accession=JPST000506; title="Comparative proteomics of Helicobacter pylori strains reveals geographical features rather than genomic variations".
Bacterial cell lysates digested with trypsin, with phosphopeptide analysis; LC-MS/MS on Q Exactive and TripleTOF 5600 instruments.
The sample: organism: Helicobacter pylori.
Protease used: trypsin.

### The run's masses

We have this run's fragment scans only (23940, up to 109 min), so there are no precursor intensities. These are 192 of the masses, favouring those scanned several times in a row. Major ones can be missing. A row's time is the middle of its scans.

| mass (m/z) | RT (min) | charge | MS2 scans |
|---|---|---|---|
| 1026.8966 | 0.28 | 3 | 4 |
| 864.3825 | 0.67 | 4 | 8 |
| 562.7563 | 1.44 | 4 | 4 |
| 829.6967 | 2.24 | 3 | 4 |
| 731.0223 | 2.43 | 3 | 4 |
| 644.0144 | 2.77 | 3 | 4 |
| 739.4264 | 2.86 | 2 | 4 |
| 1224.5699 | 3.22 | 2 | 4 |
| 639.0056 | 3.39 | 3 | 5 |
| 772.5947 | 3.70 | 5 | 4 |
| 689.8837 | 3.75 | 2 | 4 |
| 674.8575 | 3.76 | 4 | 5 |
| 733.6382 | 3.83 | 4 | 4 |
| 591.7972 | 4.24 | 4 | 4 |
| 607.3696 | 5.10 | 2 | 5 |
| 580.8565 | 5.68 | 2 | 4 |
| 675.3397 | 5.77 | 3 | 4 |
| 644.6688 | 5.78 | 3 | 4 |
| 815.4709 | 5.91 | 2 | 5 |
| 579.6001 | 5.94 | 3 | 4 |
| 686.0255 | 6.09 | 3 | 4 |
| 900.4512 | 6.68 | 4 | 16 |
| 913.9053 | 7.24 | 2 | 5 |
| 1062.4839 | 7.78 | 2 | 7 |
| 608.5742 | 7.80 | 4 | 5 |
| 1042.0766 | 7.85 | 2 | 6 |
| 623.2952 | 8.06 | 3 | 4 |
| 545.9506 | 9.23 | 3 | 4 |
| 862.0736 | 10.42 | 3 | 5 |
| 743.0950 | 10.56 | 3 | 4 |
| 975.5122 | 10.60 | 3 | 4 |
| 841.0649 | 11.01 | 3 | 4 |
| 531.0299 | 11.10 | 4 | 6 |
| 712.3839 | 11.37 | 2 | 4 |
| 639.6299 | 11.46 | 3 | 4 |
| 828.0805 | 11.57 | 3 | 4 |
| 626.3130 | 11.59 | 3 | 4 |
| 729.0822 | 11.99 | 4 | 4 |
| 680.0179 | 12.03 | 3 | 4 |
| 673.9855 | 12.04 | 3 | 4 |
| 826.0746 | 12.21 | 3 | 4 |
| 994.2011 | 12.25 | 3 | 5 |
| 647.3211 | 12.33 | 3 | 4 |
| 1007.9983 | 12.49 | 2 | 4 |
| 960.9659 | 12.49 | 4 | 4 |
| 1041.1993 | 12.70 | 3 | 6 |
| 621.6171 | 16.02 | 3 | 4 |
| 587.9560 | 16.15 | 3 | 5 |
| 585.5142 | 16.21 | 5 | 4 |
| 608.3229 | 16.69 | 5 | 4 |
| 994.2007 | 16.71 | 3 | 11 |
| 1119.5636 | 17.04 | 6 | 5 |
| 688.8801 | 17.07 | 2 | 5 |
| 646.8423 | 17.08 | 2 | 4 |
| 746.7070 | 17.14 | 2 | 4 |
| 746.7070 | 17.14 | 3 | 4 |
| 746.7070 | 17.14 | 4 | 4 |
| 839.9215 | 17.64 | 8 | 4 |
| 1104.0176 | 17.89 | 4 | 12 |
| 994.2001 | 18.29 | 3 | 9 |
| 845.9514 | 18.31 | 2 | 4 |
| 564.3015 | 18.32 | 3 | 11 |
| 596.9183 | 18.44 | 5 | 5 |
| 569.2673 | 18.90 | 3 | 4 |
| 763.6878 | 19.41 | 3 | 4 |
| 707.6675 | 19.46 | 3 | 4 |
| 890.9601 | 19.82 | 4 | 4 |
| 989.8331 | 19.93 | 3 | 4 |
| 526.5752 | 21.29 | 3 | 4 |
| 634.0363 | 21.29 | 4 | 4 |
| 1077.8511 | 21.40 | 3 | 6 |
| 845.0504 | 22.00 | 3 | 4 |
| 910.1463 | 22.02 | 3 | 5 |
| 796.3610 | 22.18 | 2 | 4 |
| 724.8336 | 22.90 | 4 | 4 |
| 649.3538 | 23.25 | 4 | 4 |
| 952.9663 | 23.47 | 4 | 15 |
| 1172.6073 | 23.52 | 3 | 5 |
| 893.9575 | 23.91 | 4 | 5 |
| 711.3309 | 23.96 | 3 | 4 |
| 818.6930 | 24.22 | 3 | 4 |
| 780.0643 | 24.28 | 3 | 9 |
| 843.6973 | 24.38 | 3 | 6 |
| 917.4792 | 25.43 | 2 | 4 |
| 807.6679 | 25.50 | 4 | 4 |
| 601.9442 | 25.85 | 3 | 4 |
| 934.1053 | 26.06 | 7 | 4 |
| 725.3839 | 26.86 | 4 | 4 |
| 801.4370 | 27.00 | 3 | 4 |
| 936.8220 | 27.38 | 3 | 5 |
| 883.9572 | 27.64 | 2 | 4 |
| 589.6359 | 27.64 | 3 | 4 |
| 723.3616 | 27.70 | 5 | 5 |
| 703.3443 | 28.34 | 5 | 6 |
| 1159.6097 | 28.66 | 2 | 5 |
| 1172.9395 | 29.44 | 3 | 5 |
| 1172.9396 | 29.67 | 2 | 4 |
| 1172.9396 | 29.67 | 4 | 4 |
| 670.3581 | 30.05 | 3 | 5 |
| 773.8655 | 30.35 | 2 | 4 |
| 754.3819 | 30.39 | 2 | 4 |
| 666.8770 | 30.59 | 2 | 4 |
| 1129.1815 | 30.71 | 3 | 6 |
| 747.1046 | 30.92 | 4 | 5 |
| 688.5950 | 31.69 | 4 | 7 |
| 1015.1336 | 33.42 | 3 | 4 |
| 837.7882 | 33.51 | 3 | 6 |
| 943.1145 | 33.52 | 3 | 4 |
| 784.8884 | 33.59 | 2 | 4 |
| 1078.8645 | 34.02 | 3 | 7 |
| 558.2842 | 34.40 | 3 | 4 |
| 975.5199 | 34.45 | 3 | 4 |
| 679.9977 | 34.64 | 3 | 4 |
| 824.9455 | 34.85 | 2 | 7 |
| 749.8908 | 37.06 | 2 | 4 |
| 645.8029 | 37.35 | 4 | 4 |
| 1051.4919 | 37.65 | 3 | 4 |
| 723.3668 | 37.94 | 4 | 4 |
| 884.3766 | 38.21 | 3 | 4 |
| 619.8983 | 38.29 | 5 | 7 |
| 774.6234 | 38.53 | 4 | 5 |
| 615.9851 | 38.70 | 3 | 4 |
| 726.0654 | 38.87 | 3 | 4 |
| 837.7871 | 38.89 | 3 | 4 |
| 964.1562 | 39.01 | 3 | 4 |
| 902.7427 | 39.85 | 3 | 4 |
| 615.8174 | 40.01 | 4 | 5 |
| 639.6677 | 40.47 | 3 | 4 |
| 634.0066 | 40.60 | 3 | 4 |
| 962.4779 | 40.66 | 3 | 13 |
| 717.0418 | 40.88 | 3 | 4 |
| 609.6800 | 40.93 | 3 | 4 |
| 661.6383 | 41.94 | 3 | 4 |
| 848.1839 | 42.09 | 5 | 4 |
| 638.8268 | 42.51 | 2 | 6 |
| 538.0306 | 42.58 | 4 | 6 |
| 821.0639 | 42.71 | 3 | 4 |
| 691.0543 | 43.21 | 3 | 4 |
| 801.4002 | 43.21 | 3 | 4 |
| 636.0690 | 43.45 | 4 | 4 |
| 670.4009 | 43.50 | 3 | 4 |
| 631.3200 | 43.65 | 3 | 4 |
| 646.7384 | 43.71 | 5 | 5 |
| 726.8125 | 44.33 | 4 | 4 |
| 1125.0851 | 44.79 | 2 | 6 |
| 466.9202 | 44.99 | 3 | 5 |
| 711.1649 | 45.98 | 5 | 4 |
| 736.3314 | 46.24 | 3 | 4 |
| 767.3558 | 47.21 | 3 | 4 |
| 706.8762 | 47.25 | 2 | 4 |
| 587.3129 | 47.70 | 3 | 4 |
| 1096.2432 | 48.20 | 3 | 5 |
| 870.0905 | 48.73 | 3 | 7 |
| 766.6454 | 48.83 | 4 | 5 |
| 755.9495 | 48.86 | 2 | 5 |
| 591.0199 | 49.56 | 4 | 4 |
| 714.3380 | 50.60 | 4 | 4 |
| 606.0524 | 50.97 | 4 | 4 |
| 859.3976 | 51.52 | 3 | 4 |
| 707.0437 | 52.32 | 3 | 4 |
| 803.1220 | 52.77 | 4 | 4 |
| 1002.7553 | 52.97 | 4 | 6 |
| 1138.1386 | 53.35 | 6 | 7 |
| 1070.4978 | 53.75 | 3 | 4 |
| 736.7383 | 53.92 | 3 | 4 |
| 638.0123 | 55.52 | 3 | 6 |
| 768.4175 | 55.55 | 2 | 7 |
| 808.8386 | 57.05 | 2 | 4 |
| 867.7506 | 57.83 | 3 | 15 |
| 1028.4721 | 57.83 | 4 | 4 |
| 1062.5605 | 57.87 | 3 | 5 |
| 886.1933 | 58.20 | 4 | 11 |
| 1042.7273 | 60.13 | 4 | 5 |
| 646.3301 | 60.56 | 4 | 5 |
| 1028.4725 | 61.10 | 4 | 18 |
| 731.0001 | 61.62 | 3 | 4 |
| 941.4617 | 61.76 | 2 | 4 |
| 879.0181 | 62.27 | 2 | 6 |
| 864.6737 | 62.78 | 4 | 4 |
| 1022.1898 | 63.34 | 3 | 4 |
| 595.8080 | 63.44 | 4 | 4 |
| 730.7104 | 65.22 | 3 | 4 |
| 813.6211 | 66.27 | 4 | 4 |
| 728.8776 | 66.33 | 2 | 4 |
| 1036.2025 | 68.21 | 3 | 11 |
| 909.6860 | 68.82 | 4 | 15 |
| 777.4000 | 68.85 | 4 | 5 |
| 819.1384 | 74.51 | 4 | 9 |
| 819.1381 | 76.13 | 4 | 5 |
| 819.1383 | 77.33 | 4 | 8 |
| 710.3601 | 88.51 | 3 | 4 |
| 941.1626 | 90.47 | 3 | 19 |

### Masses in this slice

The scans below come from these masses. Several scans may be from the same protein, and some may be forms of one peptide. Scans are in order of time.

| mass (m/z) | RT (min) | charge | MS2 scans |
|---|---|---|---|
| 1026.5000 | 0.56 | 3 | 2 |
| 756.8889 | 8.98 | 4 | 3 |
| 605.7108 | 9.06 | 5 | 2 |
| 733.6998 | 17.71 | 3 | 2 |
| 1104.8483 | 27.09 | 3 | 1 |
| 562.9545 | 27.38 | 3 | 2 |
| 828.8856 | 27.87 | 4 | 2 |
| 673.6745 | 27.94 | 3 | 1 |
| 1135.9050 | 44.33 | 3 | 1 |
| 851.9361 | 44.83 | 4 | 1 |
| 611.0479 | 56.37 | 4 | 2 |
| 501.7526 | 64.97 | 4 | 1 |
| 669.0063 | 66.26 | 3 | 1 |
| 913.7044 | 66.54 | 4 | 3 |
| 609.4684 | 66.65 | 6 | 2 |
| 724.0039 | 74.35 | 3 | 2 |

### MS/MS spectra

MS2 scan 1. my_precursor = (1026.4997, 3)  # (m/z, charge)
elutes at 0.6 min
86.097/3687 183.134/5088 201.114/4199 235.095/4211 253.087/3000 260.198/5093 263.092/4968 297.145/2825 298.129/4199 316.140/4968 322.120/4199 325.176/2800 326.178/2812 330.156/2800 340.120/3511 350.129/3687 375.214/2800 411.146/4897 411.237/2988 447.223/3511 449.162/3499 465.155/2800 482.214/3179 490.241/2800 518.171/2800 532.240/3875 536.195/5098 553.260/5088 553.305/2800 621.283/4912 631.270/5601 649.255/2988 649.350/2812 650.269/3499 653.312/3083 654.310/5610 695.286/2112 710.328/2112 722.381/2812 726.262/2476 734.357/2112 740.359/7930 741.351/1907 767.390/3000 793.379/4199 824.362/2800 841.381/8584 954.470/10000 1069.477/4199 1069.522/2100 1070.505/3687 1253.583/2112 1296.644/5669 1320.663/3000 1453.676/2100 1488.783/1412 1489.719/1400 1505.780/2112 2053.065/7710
Interpretation: LSDFDAIASNHVSITPLNLDLTSYDDLK - 0.90
Peak identities:
  954.470 y8
  841.381 y7
  740.359 y6
  1296.644 y11
  631.270 b6-H2O
  260.198 y2
  86.097 L/I immonium
  447.223 int. FDAI
  653.312 y5
  490.241 y4
  824.362 y7-NH3
  1253.583 b12-NH3
  1069.522 y9
  1453.676 b14-NH3
  1488.783 y13-H2O
  1489.719 y13-NH3

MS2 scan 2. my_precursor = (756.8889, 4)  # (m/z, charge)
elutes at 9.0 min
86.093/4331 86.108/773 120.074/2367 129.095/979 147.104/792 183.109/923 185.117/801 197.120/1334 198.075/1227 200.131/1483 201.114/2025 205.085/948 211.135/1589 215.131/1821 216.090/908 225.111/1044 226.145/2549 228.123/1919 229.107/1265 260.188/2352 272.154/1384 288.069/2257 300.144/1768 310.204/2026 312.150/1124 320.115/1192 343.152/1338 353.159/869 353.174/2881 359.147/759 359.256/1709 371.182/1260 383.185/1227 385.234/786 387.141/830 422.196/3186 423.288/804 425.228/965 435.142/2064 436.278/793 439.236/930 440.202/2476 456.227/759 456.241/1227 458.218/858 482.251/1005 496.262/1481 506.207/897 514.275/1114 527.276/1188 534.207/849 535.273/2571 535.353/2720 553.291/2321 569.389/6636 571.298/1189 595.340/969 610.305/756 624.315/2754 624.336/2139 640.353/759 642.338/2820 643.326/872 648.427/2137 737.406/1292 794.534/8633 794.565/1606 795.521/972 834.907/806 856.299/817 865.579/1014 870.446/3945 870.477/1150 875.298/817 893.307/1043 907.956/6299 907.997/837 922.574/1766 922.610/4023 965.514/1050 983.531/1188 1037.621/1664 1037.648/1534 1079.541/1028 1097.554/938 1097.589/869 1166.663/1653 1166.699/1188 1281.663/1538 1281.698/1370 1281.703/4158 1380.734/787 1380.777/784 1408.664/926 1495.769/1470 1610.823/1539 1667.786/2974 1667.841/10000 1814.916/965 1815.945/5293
Interpretation: ELQSLALDINIFGDDVDEDGAPKPIVIK - 0.99
Peak identities:
  1667.841 y16
  569.389 y5
  907.956 y17 2+
  86.093 L/I immonium
  1281.703 y12
  922.610 y9
  870.446 b8
  353.174 b3-H2O
  642.338 b6
  535.353 int. PKPIV
  553.291 b5-H2O
  624.336 b6-H2O
  1166.663 y11
  794.565 y7
  1610.823 y15
  1037.648 y10
  1495.769 y14
  737.406 b7-H2O
  456.241 int. LDIN
  571.298 b5
  983.531 b9
  965.514 b9-H2O
  865.579 y8
  1814.916 y17
  643.326 y18 3+
  1097.589 b10
  458.218 b4
  1380.777 y13

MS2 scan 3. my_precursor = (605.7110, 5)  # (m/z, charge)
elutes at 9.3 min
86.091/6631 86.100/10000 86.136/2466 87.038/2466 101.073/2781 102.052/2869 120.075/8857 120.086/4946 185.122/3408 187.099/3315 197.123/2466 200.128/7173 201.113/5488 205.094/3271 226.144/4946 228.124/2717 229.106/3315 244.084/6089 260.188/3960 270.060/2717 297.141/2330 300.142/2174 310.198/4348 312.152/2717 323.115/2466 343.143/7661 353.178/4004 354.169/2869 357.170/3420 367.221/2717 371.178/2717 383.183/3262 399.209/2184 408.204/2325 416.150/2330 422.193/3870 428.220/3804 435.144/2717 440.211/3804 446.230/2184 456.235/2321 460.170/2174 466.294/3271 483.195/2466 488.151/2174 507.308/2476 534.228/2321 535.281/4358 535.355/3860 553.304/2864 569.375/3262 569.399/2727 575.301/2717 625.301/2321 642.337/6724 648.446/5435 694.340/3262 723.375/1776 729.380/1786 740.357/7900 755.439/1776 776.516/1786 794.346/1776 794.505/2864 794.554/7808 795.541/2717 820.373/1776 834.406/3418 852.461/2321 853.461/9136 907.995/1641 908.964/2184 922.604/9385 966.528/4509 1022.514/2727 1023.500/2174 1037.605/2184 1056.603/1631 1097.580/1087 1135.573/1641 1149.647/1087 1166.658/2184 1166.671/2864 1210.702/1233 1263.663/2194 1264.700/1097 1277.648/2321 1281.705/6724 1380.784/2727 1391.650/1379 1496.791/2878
The same neutral mass as scan 2, in a different charge state and at about the same time. Recurring here: scan 2's b6, b10, y5, y7, y9, y11, y12 and y13.
Interpretation: ELQSLALDINIFGDDVDEDGAPKPIVIK - 0.90
Peak identities:
  922.604 y9
  794.554 y7
  642.337 b6
  1281.705 y12
  648.446 int. PKPIVI
  966.528 b9-NH3
  353.178 b3-H2O
  535.355 int. PKPIV
  440.211 b4-H2O
  354.169 b3-NH3
  553.304 b5-H2O
  1166.671 y11
  569.399 y5
  1380.784 y13
  852.461 b8-H2O
  755.439 b7
  1135.573 y21 2+
  1264.700 y12-NH3
  1097.580 b10
  1149.647 y11-NH3

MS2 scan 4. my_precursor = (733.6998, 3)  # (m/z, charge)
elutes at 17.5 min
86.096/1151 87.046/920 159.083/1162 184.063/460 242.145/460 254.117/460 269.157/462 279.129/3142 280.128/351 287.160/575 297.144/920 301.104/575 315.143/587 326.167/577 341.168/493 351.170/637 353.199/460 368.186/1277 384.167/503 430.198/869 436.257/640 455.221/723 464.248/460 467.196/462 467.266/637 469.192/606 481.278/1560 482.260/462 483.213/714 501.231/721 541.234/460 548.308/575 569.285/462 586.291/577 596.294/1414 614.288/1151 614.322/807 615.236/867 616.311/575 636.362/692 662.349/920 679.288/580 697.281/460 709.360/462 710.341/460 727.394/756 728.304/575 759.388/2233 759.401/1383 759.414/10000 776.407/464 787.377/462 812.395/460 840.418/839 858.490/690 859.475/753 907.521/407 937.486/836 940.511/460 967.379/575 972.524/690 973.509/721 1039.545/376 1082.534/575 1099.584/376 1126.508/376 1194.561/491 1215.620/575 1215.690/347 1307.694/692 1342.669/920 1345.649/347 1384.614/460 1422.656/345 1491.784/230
Interpretation: GGSIADIIQEGWNVPNRIPY - 0.99
Peak identities:
  759.414 y6
  279.129 y2
  596.294 b7-H2O
  368.186 b5-H2O
  86.096 L/I immonium
  662.349 y5
  614.322 b7
  727.394 b8
  501.231 b6
  483.213 b6-H2O
  858.490 y7
  972.524 y8
  548.308 y4
  1215.620 y10

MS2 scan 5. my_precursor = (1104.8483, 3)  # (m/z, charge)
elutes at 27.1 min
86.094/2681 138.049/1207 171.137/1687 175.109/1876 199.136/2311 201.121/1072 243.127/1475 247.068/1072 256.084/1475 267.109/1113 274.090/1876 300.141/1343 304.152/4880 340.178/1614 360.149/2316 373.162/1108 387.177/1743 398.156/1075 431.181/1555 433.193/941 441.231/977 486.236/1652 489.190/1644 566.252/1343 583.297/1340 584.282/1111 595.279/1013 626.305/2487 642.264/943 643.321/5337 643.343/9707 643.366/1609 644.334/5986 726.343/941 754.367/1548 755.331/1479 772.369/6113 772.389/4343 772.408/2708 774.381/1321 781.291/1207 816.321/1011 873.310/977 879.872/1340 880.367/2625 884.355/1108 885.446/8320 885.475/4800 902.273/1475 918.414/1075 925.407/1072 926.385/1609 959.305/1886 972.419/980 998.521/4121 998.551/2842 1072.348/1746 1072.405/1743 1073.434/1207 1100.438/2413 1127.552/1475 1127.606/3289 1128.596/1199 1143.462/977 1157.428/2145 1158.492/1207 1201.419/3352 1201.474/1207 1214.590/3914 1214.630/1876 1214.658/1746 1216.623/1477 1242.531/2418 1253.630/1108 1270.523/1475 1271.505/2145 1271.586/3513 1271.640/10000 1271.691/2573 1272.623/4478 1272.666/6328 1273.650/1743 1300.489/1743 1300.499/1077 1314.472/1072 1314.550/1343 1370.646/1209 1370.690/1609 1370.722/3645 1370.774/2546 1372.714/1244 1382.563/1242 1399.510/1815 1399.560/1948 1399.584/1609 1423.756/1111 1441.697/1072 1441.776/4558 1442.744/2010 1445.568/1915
Interpretation: VVSDDC[Carbamidomethyl]STHEGIEITDIAVGSELIEPLEER - 0.90
Peak identities:
  1271.640 y11
  643.343 y5
  885.475 y7
  1441.776 y13
  772.389 y6
  998.521 y18-NH3 2+
  1370.722 y12
  1127.606 y9
  998.551 y8
  86.094 L/I immonium
  880.367 b16 2+ 13C
  626.305 y5-NH3
  1214.630 y10
  754.367 y6-H2O
  1216.623 y22-NH3 2+
  879.872 b16 2+
  1423.756 y13-H2O
  1253.630 y11-H2O

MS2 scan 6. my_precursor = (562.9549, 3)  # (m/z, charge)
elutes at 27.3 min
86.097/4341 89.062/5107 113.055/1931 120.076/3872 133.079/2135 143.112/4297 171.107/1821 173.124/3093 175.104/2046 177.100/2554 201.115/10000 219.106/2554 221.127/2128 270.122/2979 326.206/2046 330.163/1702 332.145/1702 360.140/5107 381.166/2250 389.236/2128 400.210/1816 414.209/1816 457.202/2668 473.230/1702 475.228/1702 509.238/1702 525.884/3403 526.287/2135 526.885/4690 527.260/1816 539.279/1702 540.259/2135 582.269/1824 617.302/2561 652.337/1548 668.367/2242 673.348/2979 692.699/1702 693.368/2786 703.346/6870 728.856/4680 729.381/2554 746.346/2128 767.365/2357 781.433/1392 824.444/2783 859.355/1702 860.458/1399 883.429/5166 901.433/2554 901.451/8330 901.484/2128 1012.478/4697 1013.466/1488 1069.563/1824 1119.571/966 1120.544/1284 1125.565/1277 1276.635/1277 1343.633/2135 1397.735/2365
Interpretation: SILPDFIPTDLWNR - 0.90
Peak identities:
  901.451 y7
  703.346 y5
  883.429 y7-H2O
  86.097 L/I immonium
  673.348 b6
  526.287 b5
  1276.635 y10

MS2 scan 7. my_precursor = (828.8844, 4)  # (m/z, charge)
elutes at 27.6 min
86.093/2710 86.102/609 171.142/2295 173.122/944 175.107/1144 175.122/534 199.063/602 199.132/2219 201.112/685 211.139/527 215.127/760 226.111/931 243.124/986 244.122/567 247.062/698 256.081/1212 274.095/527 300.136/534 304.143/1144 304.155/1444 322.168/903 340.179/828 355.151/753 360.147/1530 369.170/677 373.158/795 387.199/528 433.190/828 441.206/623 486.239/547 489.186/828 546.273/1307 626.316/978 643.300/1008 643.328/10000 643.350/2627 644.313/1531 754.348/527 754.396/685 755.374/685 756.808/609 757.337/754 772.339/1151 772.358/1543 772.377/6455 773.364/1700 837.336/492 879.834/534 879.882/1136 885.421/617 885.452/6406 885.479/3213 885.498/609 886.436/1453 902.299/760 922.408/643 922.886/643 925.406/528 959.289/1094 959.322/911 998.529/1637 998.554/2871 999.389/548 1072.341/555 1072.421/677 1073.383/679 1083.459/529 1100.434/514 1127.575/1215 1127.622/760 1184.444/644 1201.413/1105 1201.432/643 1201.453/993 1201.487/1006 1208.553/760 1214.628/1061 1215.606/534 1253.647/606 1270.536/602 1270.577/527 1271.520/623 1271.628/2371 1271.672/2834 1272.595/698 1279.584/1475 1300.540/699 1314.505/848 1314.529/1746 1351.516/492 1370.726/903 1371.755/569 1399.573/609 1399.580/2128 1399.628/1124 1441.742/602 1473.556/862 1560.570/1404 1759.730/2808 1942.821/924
Same neutral mass as scan 5, in a different charge state. Shared peaks include scan 5's b16 2+, y5, y6, y7, y8, y10, y11 and y12.
Interpretation: VVSDDC[Carbamidomethyl]STHEGIEITDIAVGSELIEPLEER - 0.90
Peak identities:
  772.377 y6
  885.479 y7
  998.554 y8
  643.350 y5
  1271.628 y11
  998.529 y18-NH3 2+
  1127.575 y9
  879.882 b16 2+
  1214.628 y10
  626.316 y5-NH3
  322.168 y5 2+
  1370.726 y12
  1300.540 b12
  1253.647 y11-H2O
  1441.742 y13
  175.122 y1

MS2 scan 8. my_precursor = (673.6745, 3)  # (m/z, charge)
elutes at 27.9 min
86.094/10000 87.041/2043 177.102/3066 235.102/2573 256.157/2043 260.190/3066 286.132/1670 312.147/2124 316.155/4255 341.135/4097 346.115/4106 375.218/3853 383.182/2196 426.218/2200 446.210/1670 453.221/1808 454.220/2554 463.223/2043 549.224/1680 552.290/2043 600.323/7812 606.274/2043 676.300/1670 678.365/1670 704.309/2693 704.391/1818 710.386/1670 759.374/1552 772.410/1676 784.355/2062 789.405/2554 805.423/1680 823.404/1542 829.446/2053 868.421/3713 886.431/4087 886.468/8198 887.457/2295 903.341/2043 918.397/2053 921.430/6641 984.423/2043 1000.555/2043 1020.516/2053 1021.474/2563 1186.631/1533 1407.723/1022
Interpretation: N[Deamidated]TEIFPFAVLGTQPQDLK - 0.85; or something unlisted - 0.15
Peak identities:
  86.094 L/I immonium
  886.468 y8
  600.323 y5
  921.430 b8
  375.218 y3
  829.446 y7
  1020.516 b9
  606.274 b5
  772.410 y14-NH3 2+
  710.386 y6-H2O

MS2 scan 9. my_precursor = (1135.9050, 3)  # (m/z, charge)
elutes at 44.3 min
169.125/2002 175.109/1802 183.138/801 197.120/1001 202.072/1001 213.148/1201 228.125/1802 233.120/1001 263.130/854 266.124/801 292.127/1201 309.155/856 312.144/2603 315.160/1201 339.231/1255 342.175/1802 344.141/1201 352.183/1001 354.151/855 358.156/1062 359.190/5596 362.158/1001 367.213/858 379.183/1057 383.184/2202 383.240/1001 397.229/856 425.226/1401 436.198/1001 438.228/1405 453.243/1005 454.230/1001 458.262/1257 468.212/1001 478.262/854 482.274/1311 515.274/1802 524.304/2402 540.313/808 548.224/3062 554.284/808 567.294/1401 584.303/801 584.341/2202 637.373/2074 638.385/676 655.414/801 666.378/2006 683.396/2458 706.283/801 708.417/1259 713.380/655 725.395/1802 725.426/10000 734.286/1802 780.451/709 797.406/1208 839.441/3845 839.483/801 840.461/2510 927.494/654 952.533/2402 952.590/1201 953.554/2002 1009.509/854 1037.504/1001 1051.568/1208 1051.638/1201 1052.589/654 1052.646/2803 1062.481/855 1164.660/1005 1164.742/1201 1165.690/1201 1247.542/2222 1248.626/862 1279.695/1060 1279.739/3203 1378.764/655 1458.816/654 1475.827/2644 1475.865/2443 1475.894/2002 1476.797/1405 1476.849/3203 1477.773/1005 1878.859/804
Interpretation: GIVSNIVPVADMPYTADGEPVDIVLN[Deamidated]PLGVPSR - 0.90
Peak identities:
  725.426 y7
  1476.849 y14
  840.461 y8
  683.396 b7
  524.304 int. PVDIV
  584.341 b6
  666.378 b7-NH3
  953.554 y9
  342.175 y3-NH3
  708.417 y7-NH3
  1165.690 y11
  453.243 b5-H2O
  454.230 b5-NH3
  655.414 a7
  780.451 b8
  1052.589 y10
  1458.816 y14-H2O

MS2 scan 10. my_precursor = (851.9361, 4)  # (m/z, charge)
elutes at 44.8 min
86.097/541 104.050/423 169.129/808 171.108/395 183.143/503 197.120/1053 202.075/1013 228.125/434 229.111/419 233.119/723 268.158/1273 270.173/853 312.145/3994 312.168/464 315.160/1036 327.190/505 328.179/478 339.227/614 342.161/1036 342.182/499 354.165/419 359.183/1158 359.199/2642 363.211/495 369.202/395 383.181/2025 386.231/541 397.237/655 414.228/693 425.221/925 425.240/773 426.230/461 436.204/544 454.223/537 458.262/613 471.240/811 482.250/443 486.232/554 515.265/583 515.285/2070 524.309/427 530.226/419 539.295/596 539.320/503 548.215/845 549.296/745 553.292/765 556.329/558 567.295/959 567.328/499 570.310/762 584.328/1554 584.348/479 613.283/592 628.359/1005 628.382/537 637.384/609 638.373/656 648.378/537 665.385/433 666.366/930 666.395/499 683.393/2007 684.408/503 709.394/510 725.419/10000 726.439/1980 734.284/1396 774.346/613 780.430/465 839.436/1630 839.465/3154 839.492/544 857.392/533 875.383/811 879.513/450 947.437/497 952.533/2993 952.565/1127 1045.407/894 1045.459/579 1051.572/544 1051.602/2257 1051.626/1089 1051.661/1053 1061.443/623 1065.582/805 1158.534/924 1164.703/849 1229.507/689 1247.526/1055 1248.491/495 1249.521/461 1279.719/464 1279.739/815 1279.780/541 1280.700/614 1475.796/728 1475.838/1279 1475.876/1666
Compared with scan 9, this peptide measures about 0.98 Da lighter. Recurring here: that scan's b6, b7 and y7. Shifted by that mass: scan 9's y8 to 839.465, y9 to 952.565, y10 to 1051.626, y11 to 1164.703, y14 to 1475.876.
Interpretation: GIVSNIVPVADMPYTADGEPVDIVLNPLGVPSR - 0.90
Peak identities:
  725.419 y7
  839.465 y8
  359.199 y3
  515.285 y5
  683.393 b7
  1475.876 y14
  952.565 y9
  1051.626 y10
  1164.703 y11
  1279.739 y12
  1065.582 b11
  425.240 int. PVDI
  458.262 y4
  637.384 int. PVDIVL
  86.097 L/I immonium
  454.223 b5-NH3
  628.382 y6
  342.182 y3-NH3
  666.395 b7-NH3
  363.211 y7 2+
  584.348 b6
  879.513 b9
  665.385 b7-H2O
  524.309 int. PVDIV
  104.050 M immonium

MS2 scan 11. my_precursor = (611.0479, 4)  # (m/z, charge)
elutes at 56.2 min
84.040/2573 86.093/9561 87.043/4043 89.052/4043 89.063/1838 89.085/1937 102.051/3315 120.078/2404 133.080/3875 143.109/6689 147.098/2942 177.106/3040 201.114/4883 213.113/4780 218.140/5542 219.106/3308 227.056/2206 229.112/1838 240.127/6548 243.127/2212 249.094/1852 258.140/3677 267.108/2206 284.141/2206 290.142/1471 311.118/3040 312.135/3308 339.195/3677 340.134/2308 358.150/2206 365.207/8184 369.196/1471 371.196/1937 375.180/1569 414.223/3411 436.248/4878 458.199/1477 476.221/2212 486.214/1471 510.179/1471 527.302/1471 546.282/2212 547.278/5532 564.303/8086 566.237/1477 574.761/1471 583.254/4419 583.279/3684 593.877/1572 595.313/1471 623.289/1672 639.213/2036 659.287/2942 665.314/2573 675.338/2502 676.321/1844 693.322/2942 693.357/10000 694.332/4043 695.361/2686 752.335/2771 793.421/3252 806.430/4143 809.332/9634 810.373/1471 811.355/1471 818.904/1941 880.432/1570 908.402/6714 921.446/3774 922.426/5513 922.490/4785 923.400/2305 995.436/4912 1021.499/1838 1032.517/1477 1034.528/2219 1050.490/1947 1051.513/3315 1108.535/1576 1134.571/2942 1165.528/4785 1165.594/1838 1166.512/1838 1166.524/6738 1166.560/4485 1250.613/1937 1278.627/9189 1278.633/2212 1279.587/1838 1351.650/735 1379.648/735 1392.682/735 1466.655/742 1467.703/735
Interpretation: [Carbamidomethyl]-LSVGIEHEQDLLEDLEQAFAK - 0.35; or something unlisted - 0.65
Peak identities:
  693.357 y6
  86.093 L/I immonium
  365.207 y3
  564.303 y5
  1166.524 b10 13C
  240.127 b2-H2O
  547.278 y5-NH3
  436.248 y4
  1165.528 b10
  806.430 y7
  921.446 y8
  583.279 b10 2+
  258.140 b2
  339.195 b3-H2O
  414.223 b4
  793.421 b7
  675.338 y6-H2O
  120.078 F immonium
  1278.633 b11
  1050.490 y9
  1250.613 a11
  676.321 y6-NH3
  1032.517 b9-H2O
  486.214 int. EQDL
  527.302 b5
  574.761 b10-NH3 2+

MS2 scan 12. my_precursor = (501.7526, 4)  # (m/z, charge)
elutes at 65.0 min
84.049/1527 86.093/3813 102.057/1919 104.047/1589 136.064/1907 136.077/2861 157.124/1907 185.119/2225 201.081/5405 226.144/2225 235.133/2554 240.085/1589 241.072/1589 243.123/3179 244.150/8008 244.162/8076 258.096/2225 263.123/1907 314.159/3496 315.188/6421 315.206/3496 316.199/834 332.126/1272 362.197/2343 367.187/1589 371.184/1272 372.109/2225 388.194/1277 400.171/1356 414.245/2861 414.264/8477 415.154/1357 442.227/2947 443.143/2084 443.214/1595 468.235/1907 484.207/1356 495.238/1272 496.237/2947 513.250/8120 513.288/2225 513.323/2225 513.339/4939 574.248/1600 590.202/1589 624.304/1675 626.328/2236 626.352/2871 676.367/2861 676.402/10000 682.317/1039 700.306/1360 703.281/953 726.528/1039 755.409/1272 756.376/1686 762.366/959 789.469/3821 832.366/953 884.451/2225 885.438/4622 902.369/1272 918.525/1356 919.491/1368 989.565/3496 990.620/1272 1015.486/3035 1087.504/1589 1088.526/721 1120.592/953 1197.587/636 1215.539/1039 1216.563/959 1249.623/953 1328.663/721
Interpretation: ALEQALEEMAEIYVVAPK - 0.99
Peak identities:
  676.402 y6
  414.264 y4
  244.162 y2
  513.339 y5
  315.206 y3
  989.565 y9
  1015.486 b9
  442.227 b4
  496.237 b5-NH3
  626.352 b6
  136.077 Y immonium
  884.451 b8
  443.214 int. ALEE
  918.525 y8
  332.126 int. EMA
  1215.539 b11
  1120.592 y10
  1328.663 b12

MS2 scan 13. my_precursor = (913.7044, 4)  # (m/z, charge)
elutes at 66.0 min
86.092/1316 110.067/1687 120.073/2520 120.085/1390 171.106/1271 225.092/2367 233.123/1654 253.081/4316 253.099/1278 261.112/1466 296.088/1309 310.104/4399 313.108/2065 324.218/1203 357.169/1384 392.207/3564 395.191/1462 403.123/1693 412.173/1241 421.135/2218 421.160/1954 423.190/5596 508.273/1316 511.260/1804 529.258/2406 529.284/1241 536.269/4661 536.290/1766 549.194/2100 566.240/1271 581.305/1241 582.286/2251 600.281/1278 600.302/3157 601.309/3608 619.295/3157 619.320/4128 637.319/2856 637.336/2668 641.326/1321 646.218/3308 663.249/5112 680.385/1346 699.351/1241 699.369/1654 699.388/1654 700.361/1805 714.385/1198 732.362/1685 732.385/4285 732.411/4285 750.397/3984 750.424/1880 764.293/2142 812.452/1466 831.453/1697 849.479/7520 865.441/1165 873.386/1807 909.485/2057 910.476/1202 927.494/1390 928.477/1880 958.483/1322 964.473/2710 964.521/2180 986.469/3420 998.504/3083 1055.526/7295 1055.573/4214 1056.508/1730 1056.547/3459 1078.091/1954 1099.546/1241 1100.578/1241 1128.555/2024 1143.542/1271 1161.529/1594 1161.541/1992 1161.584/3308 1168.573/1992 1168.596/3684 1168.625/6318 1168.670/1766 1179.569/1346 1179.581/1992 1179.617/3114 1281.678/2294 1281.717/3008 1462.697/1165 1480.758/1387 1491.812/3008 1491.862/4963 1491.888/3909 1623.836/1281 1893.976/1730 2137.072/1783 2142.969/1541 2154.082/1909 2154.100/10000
Interpretation: DHGLLTIVDNTFATPYC[Carbamidomethyl]QNPLLLGADIVAHSGTK - 0.99
Peak identities:
  2154.100 y20
  849.479 b8
  1168.625 y12
  1491.862 y15
  732.411 b7-H2O
  619.320 b6-H2O
  392.207 y4
  1161.584 b11-H2O
  600.302 y6
  1179.617 b11
  1281.717 y13
  637.336 b6
  964.521 b9
  909.485 y9-H2O
  750.424 b7
  511.260 y5-H2O
  2137.072 y20-NH3
  536.290 b5
  1893.976 y18
  699.388 y7
  2142.969 b19-H2O
  812.452 y8
  927.494 y9
  1480.758 b14-H2O
  581.305 b11-H2O 2+
  699.351 b13 2+
  910.476 y9-NH3

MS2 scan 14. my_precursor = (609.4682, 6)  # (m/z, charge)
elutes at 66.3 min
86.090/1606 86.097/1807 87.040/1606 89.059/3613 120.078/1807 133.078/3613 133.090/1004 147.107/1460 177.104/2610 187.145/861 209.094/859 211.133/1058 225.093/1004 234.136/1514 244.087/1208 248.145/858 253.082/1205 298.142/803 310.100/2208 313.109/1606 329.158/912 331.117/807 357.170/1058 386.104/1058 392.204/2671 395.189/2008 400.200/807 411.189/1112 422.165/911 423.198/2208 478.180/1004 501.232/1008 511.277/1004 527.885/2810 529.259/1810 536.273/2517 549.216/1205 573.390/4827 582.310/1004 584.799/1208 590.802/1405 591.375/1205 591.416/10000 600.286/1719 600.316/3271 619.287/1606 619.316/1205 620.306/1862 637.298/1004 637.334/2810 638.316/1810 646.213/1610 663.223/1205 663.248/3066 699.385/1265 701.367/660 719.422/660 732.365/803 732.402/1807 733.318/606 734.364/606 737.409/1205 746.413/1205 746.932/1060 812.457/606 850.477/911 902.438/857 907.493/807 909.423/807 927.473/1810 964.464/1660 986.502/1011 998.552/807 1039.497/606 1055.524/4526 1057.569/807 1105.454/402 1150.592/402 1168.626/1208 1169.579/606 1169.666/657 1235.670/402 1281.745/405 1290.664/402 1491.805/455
The same neutral mass as scan 13, at another charge and at about the same time. Recurring here: scan 13's b6, y6, y7, y8, y9 and y12.
Interpretation: DHGLLTIVDNTFATPYC[Carbamidomethyl]QNPLLLGADIVAHSGTK - 0.60; or something unlisted - 0.40
Peak identities:
  600.316 y6
  637.334 b6
  536.273 b5
  423.198 b4
  927.473 y9
  86.097 L/I immonium
  120.078 F immonium
  732.402 b7-H2O
  699.385 y7
  1168.626 y12
  619.316 b6-H2O
  582.310 y6-H2O
  812.457 y8
  1290.664 b23-NH3 2+

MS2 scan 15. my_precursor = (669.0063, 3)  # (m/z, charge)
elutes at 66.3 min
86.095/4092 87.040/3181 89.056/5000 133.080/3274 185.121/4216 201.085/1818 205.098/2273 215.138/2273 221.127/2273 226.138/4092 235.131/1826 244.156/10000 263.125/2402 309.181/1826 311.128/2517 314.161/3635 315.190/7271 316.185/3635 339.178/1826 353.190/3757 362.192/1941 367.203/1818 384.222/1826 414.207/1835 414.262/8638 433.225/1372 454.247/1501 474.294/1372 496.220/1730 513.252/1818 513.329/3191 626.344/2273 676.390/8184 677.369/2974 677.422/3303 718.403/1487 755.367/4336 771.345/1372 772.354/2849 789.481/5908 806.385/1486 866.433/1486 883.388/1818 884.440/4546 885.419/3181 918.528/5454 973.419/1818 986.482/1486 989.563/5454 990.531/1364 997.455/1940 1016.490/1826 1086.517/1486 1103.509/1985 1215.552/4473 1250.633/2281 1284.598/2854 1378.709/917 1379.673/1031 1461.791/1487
Interpretation: ALEQALENM[Oxidation]AEIYVVAPK - 0.65; or ALEQALEEMAEIYVVAPK picked at isotope +1 - 0.25
Different peptides fit this precursor.
Peak identities, taking the likeliest candidate:
  414.262 y4
  676.390 y6
  789.481 y7
  918.528 y8
  989.563 y9
  86.095 L/I immonium
  513.329 y5
  1250.633 y11
  626.344 b6
  1379.673 y12

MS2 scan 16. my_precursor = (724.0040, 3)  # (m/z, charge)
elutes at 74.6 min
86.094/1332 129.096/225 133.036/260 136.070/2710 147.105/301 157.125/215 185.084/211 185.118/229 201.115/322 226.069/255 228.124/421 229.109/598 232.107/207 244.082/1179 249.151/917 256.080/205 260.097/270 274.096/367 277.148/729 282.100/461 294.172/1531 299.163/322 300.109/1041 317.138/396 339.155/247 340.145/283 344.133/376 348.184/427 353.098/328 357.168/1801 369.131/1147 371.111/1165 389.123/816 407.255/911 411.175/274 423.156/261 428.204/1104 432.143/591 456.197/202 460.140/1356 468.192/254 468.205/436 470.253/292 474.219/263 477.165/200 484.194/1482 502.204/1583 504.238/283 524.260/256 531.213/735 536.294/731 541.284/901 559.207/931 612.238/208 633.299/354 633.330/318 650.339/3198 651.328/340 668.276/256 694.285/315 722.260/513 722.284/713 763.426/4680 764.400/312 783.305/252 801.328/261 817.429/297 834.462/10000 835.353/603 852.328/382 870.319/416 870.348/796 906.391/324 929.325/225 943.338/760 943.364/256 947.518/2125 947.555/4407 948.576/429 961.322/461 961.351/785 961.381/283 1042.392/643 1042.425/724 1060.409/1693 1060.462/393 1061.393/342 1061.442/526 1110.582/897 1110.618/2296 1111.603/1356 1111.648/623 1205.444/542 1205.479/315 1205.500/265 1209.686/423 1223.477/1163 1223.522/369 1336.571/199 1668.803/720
Interpretation: IDDGTPSDC[Carbamidomethyl]VYLAINELFK - 0.90
Peak identities:
  834.462 y7
  763.426 y6
  947.555 y8
  650.339 y5
  1110.618 y9
  1060.409 b10
  502.204 b5
  484.194 b5-H2O
  86.094 L/I immonium
  1223.477 b11
  407.255 y3
  961.351 b9
  943.338 b9-H2O
  536.294 y4
  277.148 y2-NH3
  1042.425 b10-H2O
  1668.803 y14
  1209.686 y10
  633.330 y5-NH3
  1205.479 b11-H2O
  817.429 y7-NH3
  470.253 int. INEL
  504.238 int. NELF
  801.328 b8
  668.276 b7-H2O
  783.305 b8-H2O
  1336.571 b12

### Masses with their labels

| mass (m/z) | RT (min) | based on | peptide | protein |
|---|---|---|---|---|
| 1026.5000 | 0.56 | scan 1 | LSDFDAIASNHVSITPLNLDLTSYDDLK | a variant or close relative of surE |
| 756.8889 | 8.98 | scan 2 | ELQSLALDINIFGDDVDEDGAPKPIVIK | rpoBC |
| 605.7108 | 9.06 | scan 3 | ELQSLALDINIFGDDVDEDGAPKPIVIK | rpoBC |
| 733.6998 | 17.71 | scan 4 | GGSIADIIQEGWNVPNRIPY | rpoBC |
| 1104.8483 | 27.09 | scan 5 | VVSDDC[Carbamidomethyl]STHEGIEITDIAVGSELIEPLEER | a variant or close relative of rpoBC |
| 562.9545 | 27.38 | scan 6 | SILPDFIPTDLWNR | rpoBC |
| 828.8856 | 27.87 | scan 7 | VVSDDC[Carbamidomethyl]STHEGIEITDIAVGSELIEPLEER | a variant or close relative of rpoBC |
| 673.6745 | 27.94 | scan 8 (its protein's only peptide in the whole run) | N[Deamidated]TEIFPFAVLGTQPQDLK | lpxA (rests on one peptide) |
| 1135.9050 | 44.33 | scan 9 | GIVSNIVPVADMPYTADGEPVDIVLN[Deamidated]PLGVPSR | rpoBC |
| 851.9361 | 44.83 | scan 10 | GIVSNIVPVADMPYTADGEPVDIVLNPLGVPSR | rpoBC |
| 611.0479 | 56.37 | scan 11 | [Carbamidomethyl]-LSVGIEHEQDLLEDLEQAFAK (only a guess) | Cystathionine gamma-synthase (A0AB73RRE6), if the peptide is right |
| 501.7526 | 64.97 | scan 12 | ALEQALEEMAEIYVVAPK | a variant or close relative of surE |
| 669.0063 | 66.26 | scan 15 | ALEQALENM[Oxidation]AEIYVVAPK (uncertain) | surE, if the peptide is right |
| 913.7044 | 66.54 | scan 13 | DHGLLTIVDNTFATPYC[Carbamidomethyl]QNPLLLGADIVAHSGTK | a variant or close relative of Cystathionine gamma-synthase (A0AB73RRE6) |
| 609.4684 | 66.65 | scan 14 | DHGLLTIVDNTFATPYC[Carbamidomethyl]QNPLLLGADIVAHSGTK (uncertain) | a variant or close relative of Cystathionine gamma-synthase (A0AB73RRE6), if the peptide is right |
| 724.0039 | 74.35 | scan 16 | IDDGTPSDC[Carbamidomethyl]VYLAINELFK | surE |

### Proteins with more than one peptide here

- Scans 1, 12 and 16: 3 peptides of 5'-nucleotidase SurE (surE, Q9ZKS0) or of its close relatives. Scan 15 may belong here too.
- Scans 2, 3, 4, 5, 6, 7, 9 and 10: 5 peptides of Bifunctional DNA-directed RNA polymerase subunit beta-beta' (rpoBC, O25806) or of its close relatives.